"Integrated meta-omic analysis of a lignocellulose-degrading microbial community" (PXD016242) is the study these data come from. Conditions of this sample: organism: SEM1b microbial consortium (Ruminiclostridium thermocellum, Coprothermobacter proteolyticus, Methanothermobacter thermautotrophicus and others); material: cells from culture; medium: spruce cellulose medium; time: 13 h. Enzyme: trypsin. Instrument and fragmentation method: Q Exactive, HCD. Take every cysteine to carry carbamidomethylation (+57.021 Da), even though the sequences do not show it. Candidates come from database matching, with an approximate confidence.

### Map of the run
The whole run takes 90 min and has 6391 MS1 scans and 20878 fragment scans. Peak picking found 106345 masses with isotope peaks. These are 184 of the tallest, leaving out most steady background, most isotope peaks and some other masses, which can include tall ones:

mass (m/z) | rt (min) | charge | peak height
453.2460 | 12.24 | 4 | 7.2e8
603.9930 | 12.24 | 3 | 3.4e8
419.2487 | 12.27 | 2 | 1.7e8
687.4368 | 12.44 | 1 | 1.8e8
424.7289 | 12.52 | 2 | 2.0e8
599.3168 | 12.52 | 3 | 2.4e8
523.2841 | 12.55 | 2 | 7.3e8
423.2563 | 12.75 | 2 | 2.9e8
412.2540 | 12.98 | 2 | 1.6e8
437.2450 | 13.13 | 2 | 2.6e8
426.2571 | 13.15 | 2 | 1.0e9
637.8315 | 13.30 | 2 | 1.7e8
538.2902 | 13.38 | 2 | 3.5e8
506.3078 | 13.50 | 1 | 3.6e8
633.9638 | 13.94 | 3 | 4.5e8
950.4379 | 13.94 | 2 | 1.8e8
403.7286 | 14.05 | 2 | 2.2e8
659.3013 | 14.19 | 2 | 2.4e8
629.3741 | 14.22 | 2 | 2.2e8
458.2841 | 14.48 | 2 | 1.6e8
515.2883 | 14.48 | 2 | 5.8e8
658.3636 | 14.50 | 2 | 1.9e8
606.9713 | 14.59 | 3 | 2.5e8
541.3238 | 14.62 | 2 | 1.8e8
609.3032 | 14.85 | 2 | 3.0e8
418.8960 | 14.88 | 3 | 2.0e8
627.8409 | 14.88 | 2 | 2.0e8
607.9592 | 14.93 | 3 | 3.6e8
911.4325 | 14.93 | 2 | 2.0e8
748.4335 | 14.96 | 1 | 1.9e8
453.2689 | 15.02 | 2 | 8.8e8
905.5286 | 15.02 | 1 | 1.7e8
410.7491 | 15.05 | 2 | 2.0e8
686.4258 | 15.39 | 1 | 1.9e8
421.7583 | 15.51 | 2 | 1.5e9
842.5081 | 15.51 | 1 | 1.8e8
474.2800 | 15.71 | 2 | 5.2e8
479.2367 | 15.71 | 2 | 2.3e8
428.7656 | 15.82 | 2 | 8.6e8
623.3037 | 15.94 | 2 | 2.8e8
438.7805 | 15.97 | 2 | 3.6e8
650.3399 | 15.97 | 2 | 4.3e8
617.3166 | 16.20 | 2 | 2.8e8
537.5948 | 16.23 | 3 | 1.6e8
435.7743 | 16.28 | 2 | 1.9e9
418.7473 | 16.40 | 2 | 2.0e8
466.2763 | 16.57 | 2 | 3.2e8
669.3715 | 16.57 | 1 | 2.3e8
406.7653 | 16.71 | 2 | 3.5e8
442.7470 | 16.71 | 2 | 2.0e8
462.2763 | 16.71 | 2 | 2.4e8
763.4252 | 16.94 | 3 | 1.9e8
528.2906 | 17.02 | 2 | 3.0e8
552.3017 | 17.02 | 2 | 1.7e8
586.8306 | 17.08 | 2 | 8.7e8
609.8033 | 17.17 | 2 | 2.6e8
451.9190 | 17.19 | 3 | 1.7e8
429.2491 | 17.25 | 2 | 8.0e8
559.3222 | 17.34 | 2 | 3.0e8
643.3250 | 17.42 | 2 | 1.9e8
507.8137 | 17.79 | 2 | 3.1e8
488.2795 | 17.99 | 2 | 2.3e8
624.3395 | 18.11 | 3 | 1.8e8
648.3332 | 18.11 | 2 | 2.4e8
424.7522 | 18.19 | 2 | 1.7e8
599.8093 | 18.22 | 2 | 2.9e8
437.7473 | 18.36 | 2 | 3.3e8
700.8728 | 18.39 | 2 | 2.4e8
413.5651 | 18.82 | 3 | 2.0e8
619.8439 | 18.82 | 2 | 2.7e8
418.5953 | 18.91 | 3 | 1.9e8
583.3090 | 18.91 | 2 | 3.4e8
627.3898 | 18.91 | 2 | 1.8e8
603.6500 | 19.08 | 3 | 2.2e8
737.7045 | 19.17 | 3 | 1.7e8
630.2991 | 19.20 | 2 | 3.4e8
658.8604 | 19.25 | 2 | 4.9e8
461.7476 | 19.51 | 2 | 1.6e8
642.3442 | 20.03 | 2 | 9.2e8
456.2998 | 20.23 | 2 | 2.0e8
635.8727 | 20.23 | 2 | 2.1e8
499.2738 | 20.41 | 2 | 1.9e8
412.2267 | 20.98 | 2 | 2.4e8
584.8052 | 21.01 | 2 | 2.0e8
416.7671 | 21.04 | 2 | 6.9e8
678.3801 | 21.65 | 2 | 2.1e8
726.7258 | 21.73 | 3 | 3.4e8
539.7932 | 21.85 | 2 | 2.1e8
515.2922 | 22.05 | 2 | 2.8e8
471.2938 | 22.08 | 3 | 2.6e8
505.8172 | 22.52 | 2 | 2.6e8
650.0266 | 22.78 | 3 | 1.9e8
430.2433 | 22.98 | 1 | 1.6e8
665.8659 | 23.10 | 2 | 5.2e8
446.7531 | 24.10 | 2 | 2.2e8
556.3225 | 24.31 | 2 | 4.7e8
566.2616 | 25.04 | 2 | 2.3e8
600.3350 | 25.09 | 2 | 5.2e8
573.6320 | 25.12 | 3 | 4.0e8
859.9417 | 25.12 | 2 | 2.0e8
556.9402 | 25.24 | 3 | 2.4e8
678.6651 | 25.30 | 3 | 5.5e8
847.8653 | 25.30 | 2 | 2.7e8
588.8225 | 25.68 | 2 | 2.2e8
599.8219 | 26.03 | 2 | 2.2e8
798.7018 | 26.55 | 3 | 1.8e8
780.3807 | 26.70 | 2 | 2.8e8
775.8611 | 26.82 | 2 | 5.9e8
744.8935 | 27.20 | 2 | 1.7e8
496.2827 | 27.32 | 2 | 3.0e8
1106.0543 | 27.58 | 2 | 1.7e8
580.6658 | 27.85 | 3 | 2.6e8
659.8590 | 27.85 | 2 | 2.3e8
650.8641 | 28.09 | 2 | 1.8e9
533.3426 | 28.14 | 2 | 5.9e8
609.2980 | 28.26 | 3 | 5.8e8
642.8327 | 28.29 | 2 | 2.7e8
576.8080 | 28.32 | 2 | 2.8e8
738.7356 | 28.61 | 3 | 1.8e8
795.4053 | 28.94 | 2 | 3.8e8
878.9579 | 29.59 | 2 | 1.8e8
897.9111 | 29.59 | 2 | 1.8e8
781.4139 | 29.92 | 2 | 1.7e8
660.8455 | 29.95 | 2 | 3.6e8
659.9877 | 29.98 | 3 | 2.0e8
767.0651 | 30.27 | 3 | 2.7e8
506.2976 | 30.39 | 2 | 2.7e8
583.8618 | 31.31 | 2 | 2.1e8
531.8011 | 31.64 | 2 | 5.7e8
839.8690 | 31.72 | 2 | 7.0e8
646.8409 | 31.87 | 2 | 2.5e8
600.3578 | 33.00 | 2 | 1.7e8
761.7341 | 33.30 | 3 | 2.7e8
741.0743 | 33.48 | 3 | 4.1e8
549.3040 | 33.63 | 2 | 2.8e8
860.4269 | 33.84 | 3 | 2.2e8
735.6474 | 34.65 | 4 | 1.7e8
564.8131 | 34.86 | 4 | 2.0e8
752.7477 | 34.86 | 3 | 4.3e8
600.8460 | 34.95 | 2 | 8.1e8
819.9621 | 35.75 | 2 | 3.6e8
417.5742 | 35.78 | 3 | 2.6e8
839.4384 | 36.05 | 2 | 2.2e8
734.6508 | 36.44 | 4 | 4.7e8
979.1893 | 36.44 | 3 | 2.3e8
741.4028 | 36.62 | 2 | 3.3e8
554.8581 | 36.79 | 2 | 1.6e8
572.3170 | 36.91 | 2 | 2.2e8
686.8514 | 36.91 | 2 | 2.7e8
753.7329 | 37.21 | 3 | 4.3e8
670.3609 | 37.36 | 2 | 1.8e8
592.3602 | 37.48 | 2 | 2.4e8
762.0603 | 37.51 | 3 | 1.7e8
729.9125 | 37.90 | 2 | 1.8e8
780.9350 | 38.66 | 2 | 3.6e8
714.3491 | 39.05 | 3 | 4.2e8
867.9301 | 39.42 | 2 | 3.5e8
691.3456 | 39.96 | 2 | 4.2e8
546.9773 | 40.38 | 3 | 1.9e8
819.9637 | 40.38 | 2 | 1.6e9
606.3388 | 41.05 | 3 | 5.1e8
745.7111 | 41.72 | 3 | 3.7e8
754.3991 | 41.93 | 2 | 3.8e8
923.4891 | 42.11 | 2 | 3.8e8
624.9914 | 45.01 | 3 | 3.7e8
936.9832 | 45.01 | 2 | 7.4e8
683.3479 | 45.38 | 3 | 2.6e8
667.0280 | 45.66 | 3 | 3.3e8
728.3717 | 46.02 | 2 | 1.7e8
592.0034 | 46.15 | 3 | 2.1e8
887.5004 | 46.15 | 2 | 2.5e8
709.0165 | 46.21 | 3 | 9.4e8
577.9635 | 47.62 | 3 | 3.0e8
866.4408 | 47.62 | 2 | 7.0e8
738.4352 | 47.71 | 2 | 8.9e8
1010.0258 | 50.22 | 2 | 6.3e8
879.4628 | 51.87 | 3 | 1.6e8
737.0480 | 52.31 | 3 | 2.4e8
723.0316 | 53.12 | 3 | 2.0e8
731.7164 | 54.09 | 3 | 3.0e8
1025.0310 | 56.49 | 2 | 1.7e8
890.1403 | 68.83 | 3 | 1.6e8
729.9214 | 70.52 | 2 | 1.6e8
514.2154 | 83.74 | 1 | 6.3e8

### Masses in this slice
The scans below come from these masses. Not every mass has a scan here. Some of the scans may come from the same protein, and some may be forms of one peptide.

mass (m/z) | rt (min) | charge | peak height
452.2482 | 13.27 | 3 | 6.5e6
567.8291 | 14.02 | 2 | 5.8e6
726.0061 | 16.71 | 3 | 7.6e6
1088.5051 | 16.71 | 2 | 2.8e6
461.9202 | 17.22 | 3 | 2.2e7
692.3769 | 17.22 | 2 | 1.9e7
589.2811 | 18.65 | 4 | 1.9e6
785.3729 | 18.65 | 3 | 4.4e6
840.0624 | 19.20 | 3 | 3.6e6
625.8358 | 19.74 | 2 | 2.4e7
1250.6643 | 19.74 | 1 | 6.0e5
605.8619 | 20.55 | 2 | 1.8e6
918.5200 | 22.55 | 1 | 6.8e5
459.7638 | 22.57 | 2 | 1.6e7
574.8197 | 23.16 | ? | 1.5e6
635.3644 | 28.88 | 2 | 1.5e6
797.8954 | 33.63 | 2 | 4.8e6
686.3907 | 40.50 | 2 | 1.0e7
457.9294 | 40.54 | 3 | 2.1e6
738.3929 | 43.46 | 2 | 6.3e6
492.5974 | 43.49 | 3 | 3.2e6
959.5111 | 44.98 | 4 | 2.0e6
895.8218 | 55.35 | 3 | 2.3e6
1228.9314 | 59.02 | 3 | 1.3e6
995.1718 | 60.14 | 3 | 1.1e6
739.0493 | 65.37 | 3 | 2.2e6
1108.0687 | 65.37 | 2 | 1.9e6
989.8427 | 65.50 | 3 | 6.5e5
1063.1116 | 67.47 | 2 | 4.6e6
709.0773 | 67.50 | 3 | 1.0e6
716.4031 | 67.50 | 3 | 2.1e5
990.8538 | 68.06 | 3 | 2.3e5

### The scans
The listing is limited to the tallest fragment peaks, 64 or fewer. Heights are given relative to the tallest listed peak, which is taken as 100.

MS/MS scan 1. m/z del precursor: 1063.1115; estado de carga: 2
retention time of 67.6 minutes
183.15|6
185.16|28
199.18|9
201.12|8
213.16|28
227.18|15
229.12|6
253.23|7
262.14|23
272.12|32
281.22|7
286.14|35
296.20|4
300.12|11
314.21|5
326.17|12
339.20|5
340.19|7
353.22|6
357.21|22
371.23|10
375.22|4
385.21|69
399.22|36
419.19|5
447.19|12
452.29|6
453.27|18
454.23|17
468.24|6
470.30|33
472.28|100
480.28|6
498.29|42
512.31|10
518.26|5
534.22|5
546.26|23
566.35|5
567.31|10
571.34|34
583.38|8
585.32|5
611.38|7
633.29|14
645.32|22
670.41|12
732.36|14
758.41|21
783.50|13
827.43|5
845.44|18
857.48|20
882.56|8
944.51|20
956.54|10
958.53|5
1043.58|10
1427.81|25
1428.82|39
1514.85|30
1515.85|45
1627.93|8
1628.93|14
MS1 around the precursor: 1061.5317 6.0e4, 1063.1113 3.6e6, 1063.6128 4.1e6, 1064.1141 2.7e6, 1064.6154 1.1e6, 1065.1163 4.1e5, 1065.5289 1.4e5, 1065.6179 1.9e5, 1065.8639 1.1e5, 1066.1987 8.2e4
Call: IVGDLISPSDFVVLVVPIDK - firm
Fragment matches:
  185.16 a_2+
  199.18 int LI-CO
  201.12 int IS
  213.16 b_2+
  227.18 int LI
  229.12 int DL
  262.14 y_2+
  272.12 int VGD
  286.14 int GDL
  296.20 int VVP
  300.12 int PSD
  314.21 int LIS
  326.17 int PID
  357.21 y_3-H2O+
  375.22 y_3+
  385.21 b_4+
  399.22 int GDLI
  447.19 int PSDF
  470.30 a_5+
  472.28 y_4+
  480.28 b_5-H2O+
  498.29 b_5+
  546.26 int PSDFV
  571.34 y_5+
  583.38 a_6+
  611.38 b_6+
  645.32 int PSDFVV
  670.41 y_6+
  783.50 y_7+
  882.56 y_8+
  1427.81 y_13+
  1428.82 y_13+ 13C
  1514.85 y_14+
  1515.85 y_14+ 13C
  1627.93 y_15+
  1628.93 y_15+ 13C

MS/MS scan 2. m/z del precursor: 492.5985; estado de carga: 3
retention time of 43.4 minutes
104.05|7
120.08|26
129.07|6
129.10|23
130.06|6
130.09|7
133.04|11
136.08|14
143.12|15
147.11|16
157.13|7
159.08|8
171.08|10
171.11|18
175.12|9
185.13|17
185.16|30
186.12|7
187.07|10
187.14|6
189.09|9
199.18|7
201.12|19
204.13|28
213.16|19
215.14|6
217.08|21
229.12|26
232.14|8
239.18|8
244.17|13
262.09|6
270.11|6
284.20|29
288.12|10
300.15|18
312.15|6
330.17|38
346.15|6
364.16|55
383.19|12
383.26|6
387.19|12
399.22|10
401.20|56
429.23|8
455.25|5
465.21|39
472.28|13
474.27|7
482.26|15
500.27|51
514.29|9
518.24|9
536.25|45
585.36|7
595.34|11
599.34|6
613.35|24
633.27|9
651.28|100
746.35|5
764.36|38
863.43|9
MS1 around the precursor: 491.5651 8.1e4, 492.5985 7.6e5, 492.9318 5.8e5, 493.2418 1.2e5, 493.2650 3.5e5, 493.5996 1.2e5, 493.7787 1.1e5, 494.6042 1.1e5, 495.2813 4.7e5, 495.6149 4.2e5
Call: TDIAVLVIDATCGK - firm
Fragment matches:
  129.10 y_1-H2O+
  130.09 y_1-NH3+
  133.04 imm(C(cam))
  143.12 int AV-CO
  147.11 y_1+
  157.13 int IA-CO
  159.08 int DA-CO
  171.11 int AV
  185.13 int IA
  185.16 int VL-CO
  186.12 y_2-H2O+
  187.07 int DA
  189.09 a_2+
  201.12 int DI-CO
  204.13 y_2+
  213.16 int VL
  217.08 b_2+
  229.12 int DI
  262.09 int TC
  270.11 int DAT-H2O
  284.20 int IAV
  288.12 int DAT
  300.15 int DIA
  312.15 b_3-H2O+
  330.17 b_3+
  346.15 y_3-H2O+
  364.16 y_3+
  383.19 b_4-H2O+
  383.26 int AVLV
  399.22 int DIAV
  401.20 b_4+
  465.21 y_4+
  472.28 a_5+
  482.26 b_5-H2O+
  500.27 b_5+
  518.24 y_5-H2O+
  536.25 y_5+
  585.36 a_6+
  595.34 b_6-H2O+
  613.35 b_6+
  633.27 y_6-H2O+
  651.28 y_6+
  746.35 y_7-H2O+
  764.36 y_7+
  863.43 y_8+

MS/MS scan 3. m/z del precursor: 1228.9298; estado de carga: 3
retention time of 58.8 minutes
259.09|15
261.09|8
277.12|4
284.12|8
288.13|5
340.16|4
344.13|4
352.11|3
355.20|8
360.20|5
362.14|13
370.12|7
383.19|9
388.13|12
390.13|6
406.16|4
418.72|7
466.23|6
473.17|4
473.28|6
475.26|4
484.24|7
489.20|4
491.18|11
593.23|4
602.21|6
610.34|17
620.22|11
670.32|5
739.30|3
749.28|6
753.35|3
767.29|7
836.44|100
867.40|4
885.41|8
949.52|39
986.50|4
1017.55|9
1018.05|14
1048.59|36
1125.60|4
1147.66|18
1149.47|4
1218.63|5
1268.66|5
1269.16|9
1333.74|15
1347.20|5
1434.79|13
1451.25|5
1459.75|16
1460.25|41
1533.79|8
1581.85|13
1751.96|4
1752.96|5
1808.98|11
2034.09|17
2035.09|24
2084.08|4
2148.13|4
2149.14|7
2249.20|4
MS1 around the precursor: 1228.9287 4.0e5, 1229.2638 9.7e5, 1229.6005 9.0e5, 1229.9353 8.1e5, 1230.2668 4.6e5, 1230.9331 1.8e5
Call: no reliable match

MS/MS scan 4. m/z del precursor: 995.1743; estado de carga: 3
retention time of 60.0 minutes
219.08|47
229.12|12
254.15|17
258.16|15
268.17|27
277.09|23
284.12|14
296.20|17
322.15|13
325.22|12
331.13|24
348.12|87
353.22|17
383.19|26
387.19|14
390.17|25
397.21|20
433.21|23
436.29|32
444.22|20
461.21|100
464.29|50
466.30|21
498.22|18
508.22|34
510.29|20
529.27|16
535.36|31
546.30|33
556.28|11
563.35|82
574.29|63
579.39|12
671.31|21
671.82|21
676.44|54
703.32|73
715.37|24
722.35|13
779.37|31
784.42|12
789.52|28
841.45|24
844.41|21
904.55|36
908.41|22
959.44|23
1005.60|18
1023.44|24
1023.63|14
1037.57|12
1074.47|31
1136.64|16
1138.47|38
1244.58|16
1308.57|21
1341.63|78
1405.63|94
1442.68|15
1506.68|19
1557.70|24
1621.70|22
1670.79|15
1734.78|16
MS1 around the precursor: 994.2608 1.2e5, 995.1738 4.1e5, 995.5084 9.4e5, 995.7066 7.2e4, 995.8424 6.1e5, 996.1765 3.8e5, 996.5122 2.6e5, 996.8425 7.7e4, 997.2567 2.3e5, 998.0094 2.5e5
Call: AM[Oxidation]ELLPLGPVVIIDTPGIDDEGTLGEM[Oxidation]R - firm
Fragment matches:
  219.08 b_2+
  229.12 int ID
  254.15 int GPV
  258.16 y_2-CH4SO+
  268.17 int PLG
  277.09 int M[Oxidation]E
  284.12 b_3-CH4SO+
  296.20 int PVV
  322.15 y_2+
  348.12 b_3+
  353.22 int GPVV
  383.19 int PGID
  390.17 int M[Oxidation]EL
  397.21 b_4-CH4SO+
  433.21 a_4+
  444.22 y_4-CH4SO+
  461.21 b_4+
  464.29 int PLGPV
  498.22 int PGIDD
  508.22 y_4+
  510.29 b_5-CH4SO+
  546.30 a_5+
  556.28 b_5-H2O+
  563.35 int PLGPVV
  574.29 b_5+
  671.31 y_13-CH4SO++
  671.82 y_13-CH4SO++ 13C
  703.32 y_13++
  715.37 y_7-CH4SO+
  722.35 y_6+
  779.37 y_7+
  784.42 b_7+
  841.45 b_8+
  844.41 y_8-CH4SO+
  908.41 y_8+
  959.44 y_9-CH4SO+
  1023.44 y_9+
  1037.57 b_10+
  1074.47 y_10-CH4SO+
  1136.64 b_11+
  1138.47 y_10+
  1244.58 y_12-CH4SO+
  1308.57 y_12+
  1341.63 y_13-CH4SO+
  1405.63 y_13+
  1442.68 y_14-CH4SO+
  1506.68 y_14+
  1557.70 y_15-CH4SO+
  1621.70 y_15+
  1670.79 y_16-CH4SO+
  1734.78 y_16+

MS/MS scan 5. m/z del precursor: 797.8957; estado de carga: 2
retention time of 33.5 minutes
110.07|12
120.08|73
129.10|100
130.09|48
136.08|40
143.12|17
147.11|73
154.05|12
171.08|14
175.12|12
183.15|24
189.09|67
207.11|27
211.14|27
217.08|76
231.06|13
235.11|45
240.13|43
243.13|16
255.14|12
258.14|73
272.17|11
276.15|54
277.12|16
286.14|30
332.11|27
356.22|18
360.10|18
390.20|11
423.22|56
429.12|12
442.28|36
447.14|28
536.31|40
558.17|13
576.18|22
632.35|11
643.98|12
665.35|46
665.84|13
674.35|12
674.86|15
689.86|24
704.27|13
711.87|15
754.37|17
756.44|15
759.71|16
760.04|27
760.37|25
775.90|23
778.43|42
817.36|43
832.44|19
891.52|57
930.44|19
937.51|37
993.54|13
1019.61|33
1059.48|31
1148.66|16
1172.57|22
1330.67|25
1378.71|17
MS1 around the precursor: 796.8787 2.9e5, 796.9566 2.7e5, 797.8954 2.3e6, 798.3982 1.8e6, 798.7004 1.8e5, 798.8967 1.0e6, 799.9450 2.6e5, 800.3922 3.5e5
Call: SEDDEKLIELFEK - firm
Fragment matches:
  120.08 imm(F)
  129.10 y_1-H2O+
  130.09 y_1-NH3+
  147.11 y_1+
  189.09 a_2+
  217.08 b_2+
  231.06 int DD
  243.13 int IE
  258.14 y_2-H2O+
  276.15 y_2+
  277.12 int FE
  332.11 b_3+
  356.22 int LIE
  360.10 int EDD
  390.20 int ELF
  423.22 y_3+
  429.12 b_4-H2O+
  447.14 b_4+
  536.31 y_4+
  558.17 b_5-H2O+
  576.18 b_5+
  632.35 y_10++
  665.35 y_5+
  689.86 y_11++
  704.27 b_6+
  754.37 y_12++
  778.43 y_6+
  817.36 b_7+
  891.52 y_7+
  930.44 b_8+
  1019.61 y_8+
  1059.48 b_9+
  1148.66 y_9+
  1172.57 b_10+
  1378.71 y_11+

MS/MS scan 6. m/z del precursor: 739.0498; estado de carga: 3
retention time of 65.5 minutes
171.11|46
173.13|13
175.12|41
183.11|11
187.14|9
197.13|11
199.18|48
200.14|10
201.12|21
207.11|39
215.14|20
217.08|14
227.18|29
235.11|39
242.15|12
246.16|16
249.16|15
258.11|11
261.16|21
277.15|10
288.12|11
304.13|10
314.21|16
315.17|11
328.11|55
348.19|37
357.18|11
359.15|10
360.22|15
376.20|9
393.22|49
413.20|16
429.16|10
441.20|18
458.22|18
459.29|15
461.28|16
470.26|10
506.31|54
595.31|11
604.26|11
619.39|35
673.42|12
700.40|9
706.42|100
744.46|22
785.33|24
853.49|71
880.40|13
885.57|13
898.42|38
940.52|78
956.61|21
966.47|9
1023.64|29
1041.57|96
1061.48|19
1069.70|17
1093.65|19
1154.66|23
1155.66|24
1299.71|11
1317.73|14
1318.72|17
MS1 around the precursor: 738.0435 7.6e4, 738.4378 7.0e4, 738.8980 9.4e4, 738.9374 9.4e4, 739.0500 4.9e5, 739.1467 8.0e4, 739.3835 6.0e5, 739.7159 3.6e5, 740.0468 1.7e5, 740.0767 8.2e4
Call: VAADTPDDIYLTSFSILFAR - firm
Fragment matches:
  171.11 b_2+
  173.13 int SI-CO
  175.12 y_1+
  183.11 int SI-H2O
  187.14 int LT-CO
  197.13 int LT-H2O
  199.18 int IL-CO
  201.12 int SI
  207.11 int SF-CO
  215.14 int LT
  217.08 int DT
  227.18 int IL
  235.11 int SF
  242.15 b_3+
  246.16 y_2+
  249.16 int IY-CO
  258.11 int AAD
  277.15 int IY
  288.12 int ADT
  314.21 int SIL
  328.11 int PDD
  348.19 int FSI
  357.18 b_4+
  359.15 int AADT
  376.20 y_3-NH3+
  393.22 y_3+
  429.16 int DTPD
  441.20 int PDDI
  458.22 b_5+
  461.28 int FSIL
  506.31 y_4+
  604.26 int PDDIY
  619.39 y_5+
  706.42 y_6+
  785.33 b_8+
  853.49 y_7+
  880.40 b_9-H2O+
  898.42 b_9+
  940.52 y_8+
  1041.57 y_9+
  1061.48 b_10+
  1154.66 y_10+
  1155.66 y_10+ 13C
  1299.71 y_11-H2O+
  1317.73 y_11+
  1318.72 y_11+ 13C

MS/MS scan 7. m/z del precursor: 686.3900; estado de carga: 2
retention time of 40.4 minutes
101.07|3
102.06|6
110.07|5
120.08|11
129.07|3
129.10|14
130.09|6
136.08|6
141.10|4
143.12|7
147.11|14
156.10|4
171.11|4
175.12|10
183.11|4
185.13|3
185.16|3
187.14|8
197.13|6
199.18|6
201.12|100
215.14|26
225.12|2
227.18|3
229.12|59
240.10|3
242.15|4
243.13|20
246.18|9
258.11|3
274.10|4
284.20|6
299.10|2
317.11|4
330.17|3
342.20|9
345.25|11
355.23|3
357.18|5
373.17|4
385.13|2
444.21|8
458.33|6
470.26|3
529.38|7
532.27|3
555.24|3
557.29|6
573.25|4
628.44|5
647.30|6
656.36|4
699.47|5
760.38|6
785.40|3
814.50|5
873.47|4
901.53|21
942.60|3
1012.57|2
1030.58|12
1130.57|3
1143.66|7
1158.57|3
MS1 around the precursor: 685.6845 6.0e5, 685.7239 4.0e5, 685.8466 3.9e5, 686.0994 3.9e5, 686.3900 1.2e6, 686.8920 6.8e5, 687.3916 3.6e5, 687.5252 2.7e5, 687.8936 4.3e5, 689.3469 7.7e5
Call: DILESDAVAIVVK - firm
Fragment matches:
  102.06 imm(E)
  129.10 y_1-H2O+
  130.09 y_1-NH3+
  143.12 int AV-CO
  147.11 y_1+
  171.11 int AV
  185.13 int AI
  199.18 int IL-CO
  201.12 a_2+
  215.14 int LE-CO
  225.12 int LE-H2O
  227.18 int IL
  229.12 b_2+
  242.15 int AVA
  243.13 int LE
  246.18 y_2+
  274.10 int SDA
  284.20 int VAI
  330.17 int LES
  342.20 b_3+
  345.25 y_3+
  355.23 int AVAI
  357.18 int DAVA
  373.17 int SDAV
  458.33 y_4+
  628.44 y_6+
  699.47 y_7+
  814.50 y_8+
  901.53 y_9+
  1012.57 y_10-H2O+
  1030.58 y_10+
  1143.66 y_11+

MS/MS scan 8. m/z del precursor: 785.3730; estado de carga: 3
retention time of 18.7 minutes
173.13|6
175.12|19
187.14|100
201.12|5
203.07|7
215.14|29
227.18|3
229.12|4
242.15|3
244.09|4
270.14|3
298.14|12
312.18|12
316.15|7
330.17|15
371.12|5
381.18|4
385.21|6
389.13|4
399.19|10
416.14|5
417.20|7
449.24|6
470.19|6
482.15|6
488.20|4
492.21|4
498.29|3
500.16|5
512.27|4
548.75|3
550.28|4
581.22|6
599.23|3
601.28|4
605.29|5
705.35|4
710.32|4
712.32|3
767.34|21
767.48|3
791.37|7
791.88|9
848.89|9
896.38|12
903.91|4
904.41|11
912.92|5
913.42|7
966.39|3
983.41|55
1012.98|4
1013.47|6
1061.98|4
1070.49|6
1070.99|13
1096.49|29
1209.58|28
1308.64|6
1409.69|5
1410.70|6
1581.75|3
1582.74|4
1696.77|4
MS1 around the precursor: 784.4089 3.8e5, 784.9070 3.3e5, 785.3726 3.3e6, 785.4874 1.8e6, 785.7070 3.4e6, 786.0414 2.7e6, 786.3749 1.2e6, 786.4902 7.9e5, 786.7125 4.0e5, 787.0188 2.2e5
Call: TLDSLQDGDTVLISEGCTHHR - firm
Fragment matches:
  173.13 int SL-CO
  175.12 y_1+
  187.14 a_2+
  201.12 int SL
  203.07 int DS
  215.14 b_2+
  227.18 int LI
  229.12 int LD
  242.15 int LQ
  244.09 int QD
  298.14 int LDS-H2O
  312.18 y_2+
  316.15 int LDS
  330.17 b_3+
  389.13 int DGDT
  399.19 b_4-H2O+
  416.14 int QDGD
  417.20 b_4+
  449.24 y_3+
  492.21 y_8++
  512.27 b_5-H2O+
  548.75 y_9++
  550.28 y_4+
  605.29 y_10++
  705.35 y_12++
  710.32 y_5+
  767.34 y_6+
  791.37 y_14++
  791.88 y_14++ 13C
  848.89 y_15++
  896.38 y_7+
  903.91 y_16-H2O++
  904.41 y_16-NH3++
  912.92 y_16++
  913.42 y_16++ 13C
  966.39 y_8-NH3+
  983.41 y_8+
  1012.98 y_18++
  1013.47 y_18++ 13C
  1061.98 y_19-NH3++
  1070.49 y_19++
  1070.99 y_19++ 13C
  1096.49 y_9+
  1209.58 y_10+
  1308.64 y_11+
  1409.69 y_12+
  1410.70 y_12+ 13C
  1581.75 y_14+
  1582.74 y_14+ 13C
  1696.77 y_15+

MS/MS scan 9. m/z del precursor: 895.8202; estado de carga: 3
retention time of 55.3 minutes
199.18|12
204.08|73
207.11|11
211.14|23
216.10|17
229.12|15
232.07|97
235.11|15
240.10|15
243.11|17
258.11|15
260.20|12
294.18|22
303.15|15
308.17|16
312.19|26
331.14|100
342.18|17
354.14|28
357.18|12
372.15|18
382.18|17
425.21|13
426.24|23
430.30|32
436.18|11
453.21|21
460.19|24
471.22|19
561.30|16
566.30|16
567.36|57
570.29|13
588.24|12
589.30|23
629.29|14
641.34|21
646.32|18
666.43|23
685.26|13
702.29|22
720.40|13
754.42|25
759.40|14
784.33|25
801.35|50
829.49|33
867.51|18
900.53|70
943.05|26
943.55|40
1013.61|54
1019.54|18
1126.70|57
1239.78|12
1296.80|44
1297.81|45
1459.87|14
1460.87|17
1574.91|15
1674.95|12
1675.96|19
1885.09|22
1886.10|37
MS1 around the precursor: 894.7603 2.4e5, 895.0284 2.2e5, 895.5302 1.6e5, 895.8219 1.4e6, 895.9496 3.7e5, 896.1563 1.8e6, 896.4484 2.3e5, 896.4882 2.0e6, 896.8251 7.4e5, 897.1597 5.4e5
Call: CAVEQNVPITNYGILIAYVHGILK - firm
Fragment matches:
  204.08 a_2+
  207.11 int AY-CO
  211.14 int PI
  216.10 int TN
  229.12 int VE
  232.07 b_2+
  235.11 int AY
  240.10 int EQ-H2O
  243.11 int QN
  258.11 int EQ
  260.20 y_2+
  294.18 int PIT-H2O
  303.15 a_3+
  308.17 int HGI
  312.19 int PIT
  331.14 b_3+
  342.18 int QNV
  354.14 int EQN-H2O
  357.18 int VEQ
  372.15 int EQN
  426.24 int PITN
  430.30 y_4+
  436.18 int TNYG
  460.19 b_4+
  471.22 int VEQN
  567.36 y_5+
  588.24 b_5+
  589.30 int PITNY
  646.32 int PITNYG
  666.43 y_6+
  685.26 b_6-NH3+
  702.29 b_6+
  784.33 b_7-NH3+
  801.35 b_7+
  829.49 y_7+
  900.53 y_8+
  943.05 y_17++
  943.55 y_17++ 13C
  1013.61 y_9+
  1126.70 y_10+
  1239.78 y_11+
  1296.80 y_12+
  1297.81 y_12+ 13C
  1459.87 y_13+
  1460.87 y_13+ 13C
  1674.95 y_15+
  1675.96 y_15+ 13C
  1885.09 y_17+
  1886.10 y_17+ 13C

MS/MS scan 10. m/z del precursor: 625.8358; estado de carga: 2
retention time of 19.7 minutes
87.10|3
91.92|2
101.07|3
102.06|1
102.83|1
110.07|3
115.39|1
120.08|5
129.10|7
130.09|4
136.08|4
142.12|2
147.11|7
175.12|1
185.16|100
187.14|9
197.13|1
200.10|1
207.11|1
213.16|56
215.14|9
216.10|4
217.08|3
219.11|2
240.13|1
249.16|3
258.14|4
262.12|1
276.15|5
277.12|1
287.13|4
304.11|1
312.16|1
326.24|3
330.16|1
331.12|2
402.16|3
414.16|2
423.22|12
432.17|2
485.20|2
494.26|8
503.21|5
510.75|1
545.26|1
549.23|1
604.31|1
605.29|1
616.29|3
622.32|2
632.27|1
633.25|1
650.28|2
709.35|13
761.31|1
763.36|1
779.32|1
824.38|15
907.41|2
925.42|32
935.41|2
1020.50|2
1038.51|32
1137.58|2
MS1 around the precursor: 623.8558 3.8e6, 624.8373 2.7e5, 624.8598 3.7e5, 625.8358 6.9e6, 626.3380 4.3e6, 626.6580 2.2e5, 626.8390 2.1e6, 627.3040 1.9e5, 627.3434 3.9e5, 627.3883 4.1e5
Call: LVITDSQAFEK - firm
Fragment matches:
  101.07 imm(Q)
  102.06 imm(E)
  120.08 imm(F)
  129.10 y_1-H2O+
  130.09 y_1-NH3+
  147.11 y_1+
  185.16 a_2+
  187.14 int IT-CO
  197.13 int IT-H2O
  200.10 int QA
  213.16 b_2+
  215.14 int IT
  216.10 int SQ
  217.08 int TD
  219.11 int AF
  258.14 y_2-H2O+
  276.15 y_2+
  277.12 int FE
  287.13 int SQA
  304.11 int TDS
  312.16 int ITD-H2O
  326.24 b_3+
  330.16 int ITD
  331.12 int DSQ
  402.16 int DSQA
  423.22 y_3+
  432.17 int TDSQ
  494.26 y_4+
  510.75 y_9-H2O++
  604.31 y_5-H2O+
  605.29 y_5-NH3+
  622.32 y_5+
  709.35 y_6+
  824.38 y_7+
  907.41 y_8-H2O+
  925.42 y_8+
  1020.50 y_9-H2O+
  1038.51 y_9+
  1137.58 y_10+

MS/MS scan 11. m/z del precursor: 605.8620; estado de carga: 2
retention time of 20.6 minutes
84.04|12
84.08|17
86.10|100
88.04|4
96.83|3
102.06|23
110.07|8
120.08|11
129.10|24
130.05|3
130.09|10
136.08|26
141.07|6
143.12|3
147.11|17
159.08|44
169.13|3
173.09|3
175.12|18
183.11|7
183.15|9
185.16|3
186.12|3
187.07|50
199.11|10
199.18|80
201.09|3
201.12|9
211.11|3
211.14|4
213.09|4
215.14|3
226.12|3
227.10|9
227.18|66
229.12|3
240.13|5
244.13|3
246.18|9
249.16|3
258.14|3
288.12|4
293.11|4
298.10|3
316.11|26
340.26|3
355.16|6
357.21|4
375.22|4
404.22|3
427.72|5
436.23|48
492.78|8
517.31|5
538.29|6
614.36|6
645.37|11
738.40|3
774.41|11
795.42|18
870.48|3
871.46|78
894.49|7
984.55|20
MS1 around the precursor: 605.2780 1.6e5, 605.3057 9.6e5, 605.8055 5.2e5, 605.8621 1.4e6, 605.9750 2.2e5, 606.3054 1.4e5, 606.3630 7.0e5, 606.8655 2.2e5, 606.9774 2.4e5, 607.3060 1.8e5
Call: LILPQ[Deamidated]QQTIR - firm
Fragment matches:
  84.04 imm(Q-NH3)
  86.10 imm(L/I)
  175.12 y_1+
  183.15 int LP-CO
  199.11 int PQ[Deamidated]-CO
  199.18 a_2+
  211.14 int LP
  215.14 int TI
  227.10 int PQ[Deamidated]
  227.18 b_2+
  340.26 b_3+
  355.16 int PQ[Deamidated]Q
  427.72 y_7-NH3++
  436.23 y_7++
  492.78 y_8++
  517.31 y_4+
  645.37 y_5+
  774.41 y_6+
  871.46 y_7+
  984.55 y_8+

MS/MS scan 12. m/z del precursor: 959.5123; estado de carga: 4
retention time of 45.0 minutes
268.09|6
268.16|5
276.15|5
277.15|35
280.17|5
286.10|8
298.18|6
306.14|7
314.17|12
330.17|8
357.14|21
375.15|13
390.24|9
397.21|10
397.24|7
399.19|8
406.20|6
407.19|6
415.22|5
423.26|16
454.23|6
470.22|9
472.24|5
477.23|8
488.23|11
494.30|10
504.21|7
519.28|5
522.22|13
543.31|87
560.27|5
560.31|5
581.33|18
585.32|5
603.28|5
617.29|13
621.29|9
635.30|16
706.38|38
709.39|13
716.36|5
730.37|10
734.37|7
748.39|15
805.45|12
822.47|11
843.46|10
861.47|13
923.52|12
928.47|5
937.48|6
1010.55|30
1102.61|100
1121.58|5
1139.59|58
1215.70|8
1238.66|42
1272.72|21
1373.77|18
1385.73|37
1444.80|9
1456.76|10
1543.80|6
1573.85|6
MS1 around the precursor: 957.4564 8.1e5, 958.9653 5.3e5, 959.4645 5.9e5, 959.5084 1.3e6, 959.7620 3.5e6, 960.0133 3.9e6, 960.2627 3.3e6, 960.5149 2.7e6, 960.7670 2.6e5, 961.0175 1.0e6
Call: not identified

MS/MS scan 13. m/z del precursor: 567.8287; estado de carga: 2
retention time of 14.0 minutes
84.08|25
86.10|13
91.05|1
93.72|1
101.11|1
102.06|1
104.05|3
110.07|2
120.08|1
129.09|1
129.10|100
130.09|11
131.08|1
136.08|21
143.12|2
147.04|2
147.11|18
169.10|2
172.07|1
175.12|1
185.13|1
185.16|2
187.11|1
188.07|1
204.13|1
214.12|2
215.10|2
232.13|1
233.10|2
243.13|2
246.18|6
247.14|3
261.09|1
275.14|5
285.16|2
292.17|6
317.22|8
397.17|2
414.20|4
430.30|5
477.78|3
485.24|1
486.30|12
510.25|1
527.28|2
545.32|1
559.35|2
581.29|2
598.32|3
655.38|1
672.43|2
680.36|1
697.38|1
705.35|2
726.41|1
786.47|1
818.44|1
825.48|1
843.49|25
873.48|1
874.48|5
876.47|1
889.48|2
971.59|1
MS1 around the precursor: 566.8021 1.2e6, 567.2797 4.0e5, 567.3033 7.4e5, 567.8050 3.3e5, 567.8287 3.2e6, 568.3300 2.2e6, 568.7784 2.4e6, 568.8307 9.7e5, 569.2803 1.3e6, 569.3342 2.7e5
Call: YKGNLEIAVK - firm
Fragment matches:
  84.08 imm(K-NH3)
  86.10 imm(L/I)
  101.11 imm(K)
  102.06 imm(E)
  129.10 y_1-H2O+
  130.09 y_1-NH3+
  136.08 imm(Y)
  147.11 y_1+
  172.07 int GN
  185.13 int IA
  243.13 int LE
  246.18 y_2+
  275.14 b_2-NH3+
  285.16 int GNL
  292.17 b_2+
  317.22 y_3+
  414.20 int GNLE
  430.30 y_4+
  477.78 y_9-NH3++
  486.30 y_9++
  559.35 y_5+
  672.43 y_6+
  705.35 b_6+
  786.47 y_7+
  818.44 b_7+
  825.48 y_8-H2O+
  843.49 y_8+
  889.48 b_8+
  971.59 y_9+

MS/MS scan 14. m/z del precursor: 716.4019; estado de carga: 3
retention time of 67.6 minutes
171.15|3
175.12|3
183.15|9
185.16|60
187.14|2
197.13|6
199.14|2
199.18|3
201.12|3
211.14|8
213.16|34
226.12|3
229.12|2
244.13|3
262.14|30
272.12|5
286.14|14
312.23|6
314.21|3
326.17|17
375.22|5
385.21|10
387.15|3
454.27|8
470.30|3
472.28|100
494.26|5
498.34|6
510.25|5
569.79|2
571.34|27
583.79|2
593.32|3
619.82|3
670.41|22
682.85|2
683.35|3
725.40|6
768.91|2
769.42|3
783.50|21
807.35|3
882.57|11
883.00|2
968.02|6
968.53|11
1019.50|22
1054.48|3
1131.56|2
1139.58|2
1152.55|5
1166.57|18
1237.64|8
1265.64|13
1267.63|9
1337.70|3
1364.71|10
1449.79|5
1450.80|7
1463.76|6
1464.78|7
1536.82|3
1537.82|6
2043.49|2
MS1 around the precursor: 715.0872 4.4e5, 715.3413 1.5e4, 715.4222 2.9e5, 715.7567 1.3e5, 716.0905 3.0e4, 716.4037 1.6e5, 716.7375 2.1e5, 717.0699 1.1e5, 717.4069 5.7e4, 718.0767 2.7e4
Compared with scan 1, the neutral mass is about 21.98 Da heavier. Recurring here: scan 1's b_4+, y_2+, y_3+, y_4+, y_5+, y_6+, y_7+ and y_8+. Shifted by that mass: that scan's y_13+ to 1449.79, y_14+ to 1536.82.
Call: IVGDLISPSDFVVLVVPIDK + a sodium ion in place of a proton (+21.982 Da) (site open) - good
Fragment matches:
  171.15 int VV-CO
  183.15 int PI-CO
  185.16 a_2+
  197.13 int VP
  199.14 int VV
  201.12 int IS
  211.14 int PI
  213.16 b_2+
  229.12 int DL
  244.13 y_2-H2O+
  262.14 y_2+
  272.12 int VGD
  286.14 int GDL
  312.23 int VVL
  314.21 int LIS
  326.17 int PID
  375.22 y_3+
  385.21 b_4+
  454.27 y_4-H2O+
  472.28 y_4+
  571.34 y_5+
  670.41 y_6+
  725.40 y_13++
  768.91 y_14++
  769.42 y_14++ 13C
  783.50 y_7+
  882.57 y_8+
  968.02 y_18++
  968.53 y_18++ 13C
  1019.50 b_10+
  1166.57 b_11+
  1237.64 a_12+
  1265.64 b_12+
  1364.71 b_13+
  1449.79 y_13+
  1450.80 y_13+ 13C
  1536.82 y_14+

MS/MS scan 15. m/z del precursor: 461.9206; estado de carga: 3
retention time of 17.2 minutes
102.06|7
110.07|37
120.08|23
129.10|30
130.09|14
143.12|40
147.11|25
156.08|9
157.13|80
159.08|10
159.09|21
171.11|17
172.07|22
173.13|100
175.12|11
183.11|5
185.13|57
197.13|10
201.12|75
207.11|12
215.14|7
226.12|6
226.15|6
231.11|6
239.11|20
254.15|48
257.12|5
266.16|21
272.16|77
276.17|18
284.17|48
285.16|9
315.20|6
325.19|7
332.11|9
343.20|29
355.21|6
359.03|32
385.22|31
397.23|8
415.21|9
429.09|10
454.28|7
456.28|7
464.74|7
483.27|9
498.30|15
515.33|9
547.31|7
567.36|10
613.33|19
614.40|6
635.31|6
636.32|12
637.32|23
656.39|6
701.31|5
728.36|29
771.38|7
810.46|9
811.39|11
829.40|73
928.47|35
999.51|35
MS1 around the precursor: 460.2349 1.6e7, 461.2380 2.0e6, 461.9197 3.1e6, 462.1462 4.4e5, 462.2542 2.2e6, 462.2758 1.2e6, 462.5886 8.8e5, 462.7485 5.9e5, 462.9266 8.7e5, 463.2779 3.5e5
Call: IASLAVTDDITHK - firm
Fragment matches:
  110.07 imm(H)
  129.10 y_1-H2O+
  130.09 y_1-NH3+
  147.11 y_1+
  157.13 a_2+
  159.08 int AS
  173.13 int SL-CO
  183.11 int SL-H2O
  185.13 b_2+
  197.13 int IT-H2O
  201.12 int SL
  215.14 int IT
  239.11 int TH
  254.15 b_3-H2O+
  266.16 y_2-H2O+
  272.16 b_3+
  284.17 y_2+
  332.11 int TDD
  343.20 int ASLA
  385.22 y_3+
  415.21 y_7++
  456.28 b_5+
  464.74 y_8++
  498.30 y_4+
  613.33 y_5+
  656.39 b_7+
  728.36 y_6+
  811.39 y_7-H2O+
  829.40 y_7+
  928.47 y_8+
  999.51 y_9+
Likely interfering peptide: LGWIVAHK/2 at m/z 462.28, with b_2+ 171.11, y_3+ 355.21, y_4+ 454.28, y_5+ 567.36, y_7+ 810.46

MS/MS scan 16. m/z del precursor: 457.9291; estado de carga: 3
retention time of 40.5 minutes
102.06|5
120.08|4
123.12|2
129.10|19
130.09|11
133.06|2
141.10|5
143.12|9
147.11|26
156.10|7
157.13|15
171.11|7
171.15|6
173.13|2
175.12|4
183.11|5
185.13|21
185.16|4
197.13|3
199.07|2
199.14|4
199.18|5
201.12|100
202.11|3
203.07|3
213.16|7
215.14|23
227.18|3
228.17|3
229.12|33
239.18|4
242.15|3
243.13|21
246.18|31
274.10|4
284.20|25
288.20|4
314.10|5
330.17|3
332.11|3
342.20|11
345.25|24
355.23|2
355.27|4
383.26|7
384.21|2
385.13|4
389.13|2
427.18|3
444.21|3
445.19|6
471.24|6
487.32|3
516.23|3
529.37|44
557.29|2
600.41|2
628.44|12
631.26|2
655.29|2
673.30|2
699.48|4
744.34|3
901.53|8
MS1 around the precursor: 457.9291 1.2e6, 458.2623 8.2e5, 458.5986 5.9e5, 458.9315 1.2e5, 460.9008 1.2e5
The same neutral mass as scan 7, at another charge and at about the same time. The peaks in common include scan 7's b_2+, b_3+, y_1+, y_2+, y_3+, y_6+, y_7+ and y_9+.
Call: DILESDAVAIVVK - firm
Fragment matches:
  102.06 imm(E)
  129.10 y_1-H2O+
  130.09 y_1-NH3+
  143.12 int AV-CO
  147.11 y_1+
  157.13 int AI-CO
  171.11 int AV
  171.15 int VV-CO
  173.13 y_3++
  185.13 int AI
  185.16 int IV-CO
  199.14 int VV
  199.18 int IL-CO
  201.12 a_2+
  203.07 int SD
  213.16 int IV
  215.14 int LE-CO
  227.18 int IL
  228.17 y_2-H2O+
  229.12 b_2+
  242.15 int AVA
  243.13 int LE
  246.18 y_2+
  274.10 int SDA
  284.20 int VAI
  314.10 int ESD-H2O
  330.17 int LES
  332.11 int ESD
  342.20 b_3+
  345.25 y_3+
  355.23 int AVAI
  383.26 int VAIV
  445.19 int LESD
  471.24 b_4+
  529.37 y_5+
  628.44 y_6+
  655.29 b_6-H2O+
  673.30 b_6+
  699.48 y_7+
  744.34 b_7+
  901.53 y_9+

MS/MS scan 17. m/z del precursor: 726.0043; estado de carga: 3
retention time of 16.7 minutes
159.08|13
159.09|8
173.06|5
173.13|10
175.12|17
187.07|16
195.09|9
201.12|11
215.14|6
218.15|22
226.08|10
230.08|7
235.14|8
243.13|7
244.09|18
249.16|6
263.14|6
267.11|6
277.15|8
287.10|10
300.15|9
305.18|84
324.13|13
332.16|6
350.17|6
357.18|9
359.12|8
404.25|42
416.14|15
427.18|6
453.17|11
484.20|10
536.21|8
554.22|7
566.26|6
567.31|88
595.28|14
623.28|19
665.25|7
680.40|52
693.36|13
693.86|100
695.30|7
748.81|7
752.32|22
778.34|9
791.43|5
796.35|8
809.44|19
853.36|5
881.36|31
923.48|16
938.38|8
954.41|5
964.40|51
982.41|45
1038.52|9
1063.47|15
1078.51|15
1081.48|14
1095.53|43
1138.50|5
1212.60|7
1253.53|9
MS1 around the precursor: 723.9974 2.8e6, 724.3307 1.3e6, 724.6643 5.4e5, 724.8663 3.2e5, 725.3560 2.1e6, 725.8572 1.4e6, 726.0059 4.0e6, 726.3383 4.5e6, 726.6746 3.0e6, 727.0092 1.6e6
Call: ADLEGHEETVGDNEIYVSAK - firm
Fragment matches:
  159.08 a_2+
  173.06 int GD
  187.07 b_2+
  195.09 int GH
  201.12 y_2-NH3+
  215.14 int LE-CO
  218.15 y_2+
  226.08 int NE-H2O
  230.08 int DN
  235.14 int YV-CO
  243.13 int LE
  244.09 int NE
  249.16 int IY-CO
  263.14 int YV
  267.11 int HE
  277.15 int IY
  287.10 int GDN
  300.15 b_3+
  305.18 y_3+
  324.13 int EGH
  332.16 int YVS-H2O
  350.17 int YVS
  357.18 int NEI
  359.12 int DNE
  404.25 y_4+
  416.14 int GDNE
  453.17 int EGHE
  567.31 y_5+
  595.28 a_6+
  623.28 b_6+
  680.40 y_6+
  748.81 b_14++
  752.32 b_7+
  791.43 y_7-H2O+
  796.35 b_15-H2O++
  809.44 y_7+
  853.36 a_8+
  881.36 b_8+
  923.48 y_8+
  954.41 a_9+
  964.40 b_9-H2O+
  982.41 b_9+
  1038.52 y_9+
  1063.47 b_10-H2O+
  1078.51 y_10-NH3+
  1081.48 b_10+
  1095.53 y_10+
  1138.50 b_11+
  1253.53 b_12+

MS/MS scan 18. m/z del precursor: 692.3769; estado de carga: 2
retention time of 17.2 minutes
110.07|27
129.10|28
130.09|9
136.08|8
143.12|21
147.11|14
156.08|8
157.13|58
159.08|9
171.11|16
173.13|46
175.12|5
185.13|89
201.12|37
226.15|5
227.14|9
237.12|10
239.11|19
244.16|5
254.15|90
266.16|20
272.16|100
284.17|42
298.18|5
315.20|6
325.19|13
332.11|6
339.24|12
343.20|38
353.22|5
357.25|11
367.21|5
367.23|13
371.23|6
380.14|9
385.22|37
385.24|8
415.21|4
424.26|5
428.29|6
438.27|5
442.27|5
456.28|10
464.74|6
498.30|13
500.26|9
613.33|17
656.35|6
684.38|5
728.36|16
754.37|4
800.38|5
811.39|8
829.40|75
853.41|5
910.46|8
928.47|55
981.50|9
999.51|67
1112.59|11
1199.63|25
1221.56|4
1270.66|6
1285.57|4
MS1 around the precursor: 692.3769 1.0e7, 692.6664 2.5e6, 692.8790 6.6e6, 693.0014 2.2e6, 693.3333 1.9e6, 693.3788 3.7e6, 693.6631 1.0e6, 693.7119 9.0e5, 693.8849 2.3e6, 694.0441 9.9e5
Same neutral mass as scan 15, in a different charge state and at about the same time. The peaks in common include scan 15's y_4+, y_5+, y_6+, y_7+, y_7++, y_8+, y_8++ and y_9+.
Call: IASLAVTDDITHK - firm
Fragment matches:
  110.07 imm(H)
  129.10 y_1-H2O+
  130.09 y_1-NH3+
  143.12 int AV-CO
  147.11 y_1+
  157.13 a_2+
  159.08 int AS
  171.11 int AV
  173.13 int SL-CO
  185.13 b_2+
  201.12 int SL
  239.11 int TH
  244.16 a_3+
  254.15 b_3-H2O+
  266.16 y_2-H2O+
  272.16 b_3+
  284.17 y_2+
  332.11 int TDD
  343.20 int ASLA
  357.25 a_4+
  367.21 y_3-H2O+
  367.23 b_4-H2O+
  371.23 int SLAV
  385.22 y_3+
  385.24 b_4+
  415.21 y_7++
  428.29 a_5+
  438.27 b_5-H2O+
  456.28 b_5+
  464.74 y_8++
  498.30 y_4+
  500.26 y_9++
  613.33 y_5+
  728.36 y_6+
  811.39 y_7-H2O+
  829.40 y_7+
  910.46 y_8-H2O+
  928.47 y_8+
  981.50 y_9-H2O+
  999.51 y_9+
  1112.59 y_10+
  1199.63 y_11+
  1270.66 y_12+

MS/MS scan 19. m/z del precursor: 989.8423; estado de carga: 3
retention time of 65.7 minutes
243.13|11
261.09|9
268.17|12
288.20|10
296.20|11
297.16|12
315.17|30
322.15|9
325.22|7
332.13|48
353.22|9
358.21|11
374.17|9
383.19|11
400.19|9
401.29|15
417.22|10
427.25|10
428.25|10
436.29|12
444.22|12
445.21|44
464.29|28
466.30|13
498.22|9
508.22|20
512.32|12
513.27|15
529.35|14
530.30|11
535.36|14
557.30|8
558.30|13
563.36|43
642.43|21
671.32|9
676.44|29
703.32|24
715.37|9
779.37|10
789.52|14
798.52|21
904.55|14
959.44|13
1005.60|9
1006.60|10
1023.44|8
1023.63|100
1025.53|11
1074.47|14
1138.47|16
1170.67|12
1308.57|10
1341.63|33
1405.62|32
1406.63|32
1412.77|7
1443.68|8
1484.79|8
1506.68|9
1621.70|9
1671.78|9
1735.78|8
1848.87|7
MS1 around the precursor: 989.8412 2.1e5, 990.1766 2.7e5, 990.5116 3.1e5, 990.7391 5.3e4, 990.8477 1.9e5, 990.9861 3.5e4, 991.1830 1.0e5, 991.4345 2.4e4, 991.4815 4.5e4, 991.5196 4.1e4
Against scan 4, this peptide measures about 16.00 Da lighter. The peaks in common include that scan's y_7+, y_9+, y_10+, y_12+, y_13+, y_13++, y_14+ and y_15+. Moved by the same mass: that scan's b_3+ to 332.13, b_4+ to 445.21, b_5+ to 558.30.
Call: AMELLPLGPVVIIDTPGIDDEGTLGEM[Oxidation]R - good
Fragment matches:
  268.17 int PLG
  296.20 int PVV
  322.15 y_2+
  332.13 b_3+
  353.22 int GPVV
  374.17 int MEL
  383.19 int PGID
  417.22 a_4+
  444.22 y_4-CH4SO+
  445.21 b_4+
  464.29 int PLGPV
  498.22 int PGIDD
  508.22 y_4+
  530.30 a_5+
  557.30 y_5-CH4SO+
  558.30 b_5+
  563.36 int PLGPVV
  671.32 y_13-CH4SO++
  703.32 y_13++
  715.37 y_7-CH4SO+
  779.37 y_7+
  959.44 y_9-CH4SO+
  1023.44 y_9+
  1074.47 y_10-CH4SO+
  1138.47 y_10+
  1308.57 y_12+
  1341.63 y_13-CH4SO+
  1405.62 y_13+
  1406.63 y_13+ 13C
  1506.68 y_14+
  1621.70 y_15+

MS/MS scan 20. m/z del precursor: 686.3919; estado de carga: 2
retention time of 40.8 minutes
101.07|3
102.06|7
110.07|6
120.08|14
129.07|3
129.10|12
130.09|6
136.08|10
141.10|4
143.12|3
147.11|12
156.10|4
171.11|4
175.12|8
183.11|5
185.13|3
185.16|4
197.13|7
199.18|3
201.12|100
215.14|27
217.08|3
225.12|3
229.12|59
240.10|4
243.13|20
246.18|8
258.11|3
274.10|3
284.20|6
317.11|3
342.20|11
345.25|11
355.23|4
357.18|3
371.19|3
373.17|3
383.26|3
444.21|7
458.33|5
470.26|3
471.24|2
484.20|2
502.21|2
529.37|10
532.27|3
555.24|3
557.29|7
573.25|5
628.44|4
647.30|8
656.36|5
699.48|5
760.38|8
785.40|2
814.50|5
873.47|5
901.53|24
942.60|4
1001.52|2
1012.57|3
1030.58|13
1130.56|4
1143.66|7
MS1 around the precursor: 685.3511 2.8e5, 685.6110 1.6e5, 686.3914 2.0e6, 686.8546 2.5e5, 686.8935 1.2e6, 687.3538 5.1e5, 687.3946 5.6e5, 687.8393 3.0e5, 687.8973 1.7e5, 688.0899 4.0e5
Same neutral mass as scan 16, in a different charge state and at about the same time. Shared peaks include that scan's b_4+, y_1+, y_2+, y_3+, y_5+, y_6+, y_7+ and y_9+.
Call: DILESDAVAIVVK - firm
Fragment matches:
  102.06 imm(E)
  129.10 y_1-H2O+
  130.09 y_1-NH3+
  143.12 int AV-CO
  147.11 y_1+
  171.11 int AV
  185.13 int AI
  201.12 a_2+
  215.14 int LE-CO
  217.08 int ES
  225.12 int LE-H2O
  229.12 b_2+
  243.13 int LE
  246.18 y_2+
  274.10 int SDA
  284.20 int VAI
  342.20 b_3+
  345.25 y_3+
  355.23 int AVAI
  357.18 int DAVA
  373.17 int SDAV
  383.26 int VAIV
  458.33 y_4+
  471.24 b_4+
  529.37 y_5+
  628.44 y_6+
  699.48 y_7+
  814.50 y_8+
  901.53 y_9+
  1012.57 y_10-H2O+
  1030.58 y_10+
  1143.66 y_11+

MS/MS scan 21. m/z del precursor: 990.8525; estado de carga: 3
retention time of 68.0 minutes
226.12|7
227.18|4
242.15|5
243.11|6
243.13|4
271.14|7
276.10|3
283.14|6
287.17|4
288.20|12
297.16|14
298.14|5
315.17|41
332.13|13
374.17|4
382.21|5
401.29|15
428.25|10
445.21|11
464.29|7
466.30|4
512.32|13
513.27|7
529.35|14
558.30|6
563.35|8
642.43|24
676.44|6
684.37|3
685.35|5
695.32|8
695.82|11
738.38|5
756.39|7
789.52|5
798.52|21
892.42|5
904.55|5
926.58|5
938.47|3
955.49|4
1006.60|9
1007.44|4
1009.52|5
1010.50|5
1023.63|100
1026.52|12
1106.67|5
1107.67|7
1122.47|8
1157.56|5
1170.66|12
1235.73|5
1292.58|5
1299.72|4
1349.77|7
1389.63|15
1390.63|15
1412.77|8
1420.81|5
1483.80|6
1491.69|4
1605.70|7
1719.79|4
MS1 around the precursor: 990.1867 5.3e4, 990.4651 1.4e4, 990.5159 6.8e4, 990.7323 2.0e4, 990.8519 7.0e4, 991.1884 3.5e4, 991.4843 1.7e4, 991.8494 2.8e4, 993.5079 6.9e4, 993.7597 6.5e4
Call: AMELLPLGP[Oxidation]VVIIDTPGIDDEGTLGEMR at M+3 - speculative / AMELLP[Oxidation]LGPVVIIDTPGIDDEGTLGEMR at M+3 - speculative
Positional isomers that this scan does not fully resolve.
Fragment matches (top candidate):
  332.13 b_3+
  445.21 b_4+
  558.30 b_5+
  695.32 y_13++
  695.82 y_13++ 13C
  892.42 y_8+
  1007.44 y_9+
  1122.47 y_10+
  1292.58 y_12+
  1389.63 y_13+
  1390.63 y_13+ 13C
  1605.70 y_15+

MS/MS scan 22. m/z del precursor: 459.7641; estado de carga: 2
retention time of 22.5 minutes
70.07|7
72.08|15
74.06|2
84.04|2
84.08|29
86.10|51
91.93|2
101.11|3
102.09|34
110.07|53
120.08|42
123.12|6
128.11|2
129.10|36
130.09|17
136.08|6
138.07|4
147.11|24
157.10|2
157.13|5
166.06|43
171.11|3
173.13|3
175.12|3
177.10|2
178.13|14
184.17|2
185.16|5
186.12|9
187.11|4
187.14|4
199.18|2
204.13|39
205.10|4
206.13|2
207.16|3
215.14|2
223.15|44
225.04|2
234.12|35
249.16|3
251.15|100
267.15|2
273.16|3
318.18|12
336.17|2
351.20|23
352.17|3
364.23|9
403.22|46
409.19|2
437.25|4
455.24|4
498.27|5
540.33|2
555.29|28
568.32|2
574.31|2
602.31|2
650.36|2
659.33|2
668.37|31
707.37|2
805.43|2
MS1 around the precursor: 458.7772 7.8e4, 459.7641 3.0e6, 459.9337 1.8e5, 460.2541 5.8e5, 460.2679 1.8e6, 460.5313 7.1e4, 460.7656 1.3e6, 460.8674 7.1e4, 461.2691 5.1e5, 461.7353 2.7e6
Call: LHIGFFGK - firm
Fragment matches:
  84.08 imm(K-NH3)
  86.10 imm(L/I)
  101.11 imm(K)
  110.07 imm(H)
  120.08 imm(F)
  129.10 y_1-H2O+
  130.09 y_1-NH3+
  147.11 y_1+
  171.11 int IG
  177.10 int GF-CO
  186.12 y_2-H2O+
  187.11 y_2-NH3+
  204.13 y_2+
  205.10 int GF
  223.15 a_2+
  251.15 b_2+
  318.18 int IGF
  351.20 y_3+
  352.17 int GFF
  364.23 b_3+
  403.22 y_7++
  409.19 int GFFG
  455.24 int HIGF
  498.27 y_4+
  540.33 a_5+
  555.29 y_5+
  568.32 b_5+
  668.37 y_6+
  805.43 y_7+

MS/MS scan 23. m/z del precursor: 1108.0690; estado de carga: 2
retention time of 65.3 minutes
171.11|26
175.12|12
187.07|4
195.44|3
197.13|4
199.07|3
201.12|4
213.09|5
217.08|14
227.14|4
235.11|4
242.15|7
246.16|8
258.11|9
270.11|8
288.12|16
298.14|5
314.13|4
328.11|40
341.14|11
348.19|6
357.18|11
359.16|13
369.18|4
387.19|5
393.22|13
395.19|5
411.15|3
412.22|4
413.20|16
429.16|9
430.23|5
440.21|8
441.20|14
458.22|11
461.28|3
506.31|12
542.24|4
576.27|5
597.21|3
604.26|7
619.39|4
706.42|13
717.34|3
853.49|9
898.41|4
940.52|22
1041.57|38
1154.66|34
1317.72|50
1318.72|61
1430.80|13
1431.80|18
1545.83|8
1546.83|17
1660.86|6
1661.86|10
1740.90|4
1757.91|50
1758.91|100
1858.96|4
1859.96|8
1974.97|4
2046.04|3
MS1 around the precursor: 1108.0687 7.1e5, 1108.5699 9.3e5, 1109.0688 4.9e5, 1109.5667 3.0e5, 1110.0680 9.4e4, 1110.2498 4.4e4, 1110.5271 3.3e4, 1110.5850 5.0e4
The same neutral mass as scan 6, at another charge and at about the same time. The peaks in common include scan 6's y_4+, y_5+, y_6+, y_7+, y_8+, y_9+, y_10+ and y_11+.
Call: VAADTPDDIYLTSFSILFAR - firm
Fragment matches:
  171.11 b_2+
  175.12 y_1+
  187.07 int AD
  199.07 int DT-H2O
  201.12 int SI
  213.09 int PD
  217.08 int DT
  235.11 int SF
  242.15 b_3+
  246.16 y_2+
  258.11 int AAD
  270.11 int ADT-H2O
  288.12 int ADT
  314.13 int DTP
  328.11 int PDD
  348.19 int FSI
  357.18 b_4+
  359.16 int AADT
  393.22 y_3+
  429.16 int DTPD
  430.23 a_5+
  440.21 b_5-H2O+
  441.20 int PDDI
  458.22 b_5+
  461.28 int FSIL
  506.31 y_4+
  604.26 int PDDIY
  619.39 y_5+
  706.42 y_6+
  717.34 int PDDIYL
  853.49 y_7+
  898.41 b_9+
  940.52 y_8+
  1041.57 y_9+
  1154.66 y_10+
  1317.72 y_11+
  1318.72 y_11+ 13C
  1430.80 y_12+
  1431.80 y_12+ 13C
  1545.83 y_13+
  1660.86 y_14+
  1661.86 y_14+ 13C
  1757.91 y_15+
  1758.91 y_15+ 13C
  1858.96 y_16+
  1859.96 y_16+ 13C

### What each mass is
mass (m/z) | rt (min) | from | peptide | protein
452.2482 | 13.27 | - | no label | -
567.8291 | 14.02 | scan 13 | YKGNLEIAVK | Small GTP-binding protein (A3DBF4)
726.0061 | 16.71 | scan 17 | ADLEGHEETVGDNEIYVSAK | Small GTP-binding protein (A3DBF4)
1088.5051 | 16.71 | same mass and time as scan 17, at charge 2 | ADLEGHEETVGDNEIYVSAK | Small GTP-binding protein (A3DBF4)
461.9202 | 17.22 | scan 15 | IASLAVTDDITHK | Small GTP-binding protein (A3DBF4)
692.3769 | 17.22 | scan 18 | IASLAVTDDITHK | Small GTP-binding protein (A3DBF4)
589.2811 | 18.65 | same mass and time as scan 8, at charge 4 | TLDSLQDGDTVLISEGCTHHR | Small GTP-binding protein (A3DBF4)
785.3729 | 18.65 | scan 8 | TLDSLQDGDTVLISEGCTHHR | Small GTP-binding protein (A3DBF4)
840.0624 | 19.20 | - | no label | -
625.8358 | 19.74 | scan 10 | LVITDSQAFEK | Small GTP-binding protein (A3DBF4)
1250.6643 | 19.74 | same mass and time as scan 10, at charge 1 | LVITDSQAFEK | Small GTP-binding protein (A3DBF4)
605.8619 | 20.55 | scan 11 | LILPQ[Deamidated]QQTIR | Small GTP-binding protein (A3DBF4)
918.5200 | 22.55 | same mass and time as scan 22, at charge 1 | LHIGFFGK | Small GTP-binding protein (A3DBF4)
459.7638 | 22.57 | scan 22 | LHIGFFGK | Small GTP-binding protein (A3DBF4)
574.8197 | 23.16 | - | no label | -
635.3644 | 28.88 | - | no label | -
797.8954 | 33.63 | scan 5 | SEDDEKLIELFEK | Small GTP-binding protein (A3DBF4)
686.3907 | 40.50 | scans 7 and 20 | DILESDAVAIVVK | Small GTP-binding protein (A3DBF4)
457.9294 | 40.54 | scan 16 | DILESDAVAIVVK | Small GTP-binding protein (A3DBF4)
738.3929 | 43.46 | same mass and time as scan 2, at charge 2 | TDIAVLVIDATCGK | Small GTP-binding protein (A3DBF4)
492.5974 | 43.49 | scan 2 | TDIAVLVIDATCGK | Small GTP-binding protein (A3DBF4)
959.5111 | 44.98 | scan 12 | no label | -
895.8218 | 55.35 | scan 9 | CAVEQNVPITNYGILIAYVHGILK | Small GTP-binding protein (A3DBF4)
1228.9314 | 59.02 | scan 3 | no label | -
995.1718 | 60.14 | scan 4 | AM[Oxidation]ELLPLGPVVIIDTPGIDDEGTLGEM[Oxidation]R | Small GTP-binding protein (A3DBF4)
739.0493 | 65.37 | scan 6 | VAADTPDDIYLTSFSILFAR | Small GTP-binding protein (A3DBF4)
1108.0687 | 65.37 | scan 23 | VAADTPDDIYLTSFSILFAR | Small GTP-binding protein (A3DBF4)
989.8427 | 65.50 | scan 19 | AMELLPLGPVVIIDTPGIDDEGTLGEM[Oxidation]R | Small GTP-binding protein (A3DBF4)
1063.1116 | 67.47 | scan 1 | IVGDLISPSDFVVLVVPIDK | Small GTP-binding protein (A3DBF4)
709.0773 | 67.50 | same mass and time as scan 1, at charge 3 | IVGDLISPSDFVVLVVPIDK | Small GTP-binding protein (A3DBF4)
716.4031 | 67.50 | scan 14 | IVGDLISPSDFVVLVVPIDK with a sodium ion in place of a proton (+21.982 Da); the site is not settled | Small GTP-binding protein (A3DBF4)
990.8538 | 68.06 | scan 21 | AMELLPLGP[Oxidation]VVIIDTPGIDDEGTLGEMR at M+3 (only a guess) | Small GTP-binding protein (A3DBF4), if the peptide is right

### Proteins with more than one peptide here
- Scans 1, 2, 4, 5, 6, 7, 8, 9, 10, 11, 13, 14, 15, 16, 17, 18, 19, 20, 22 and 23: 14 peptides of Small GTP-binding protein (Cthe_0042, A3DBF4, Acetivibrio thermocellus). These scans cover residues 12-19, 53-80, 91-117, 129-148, 160-192, 199-221, 238-278, 282-302 and 363-386 of its 400 residues. Scan 21 may belong here too.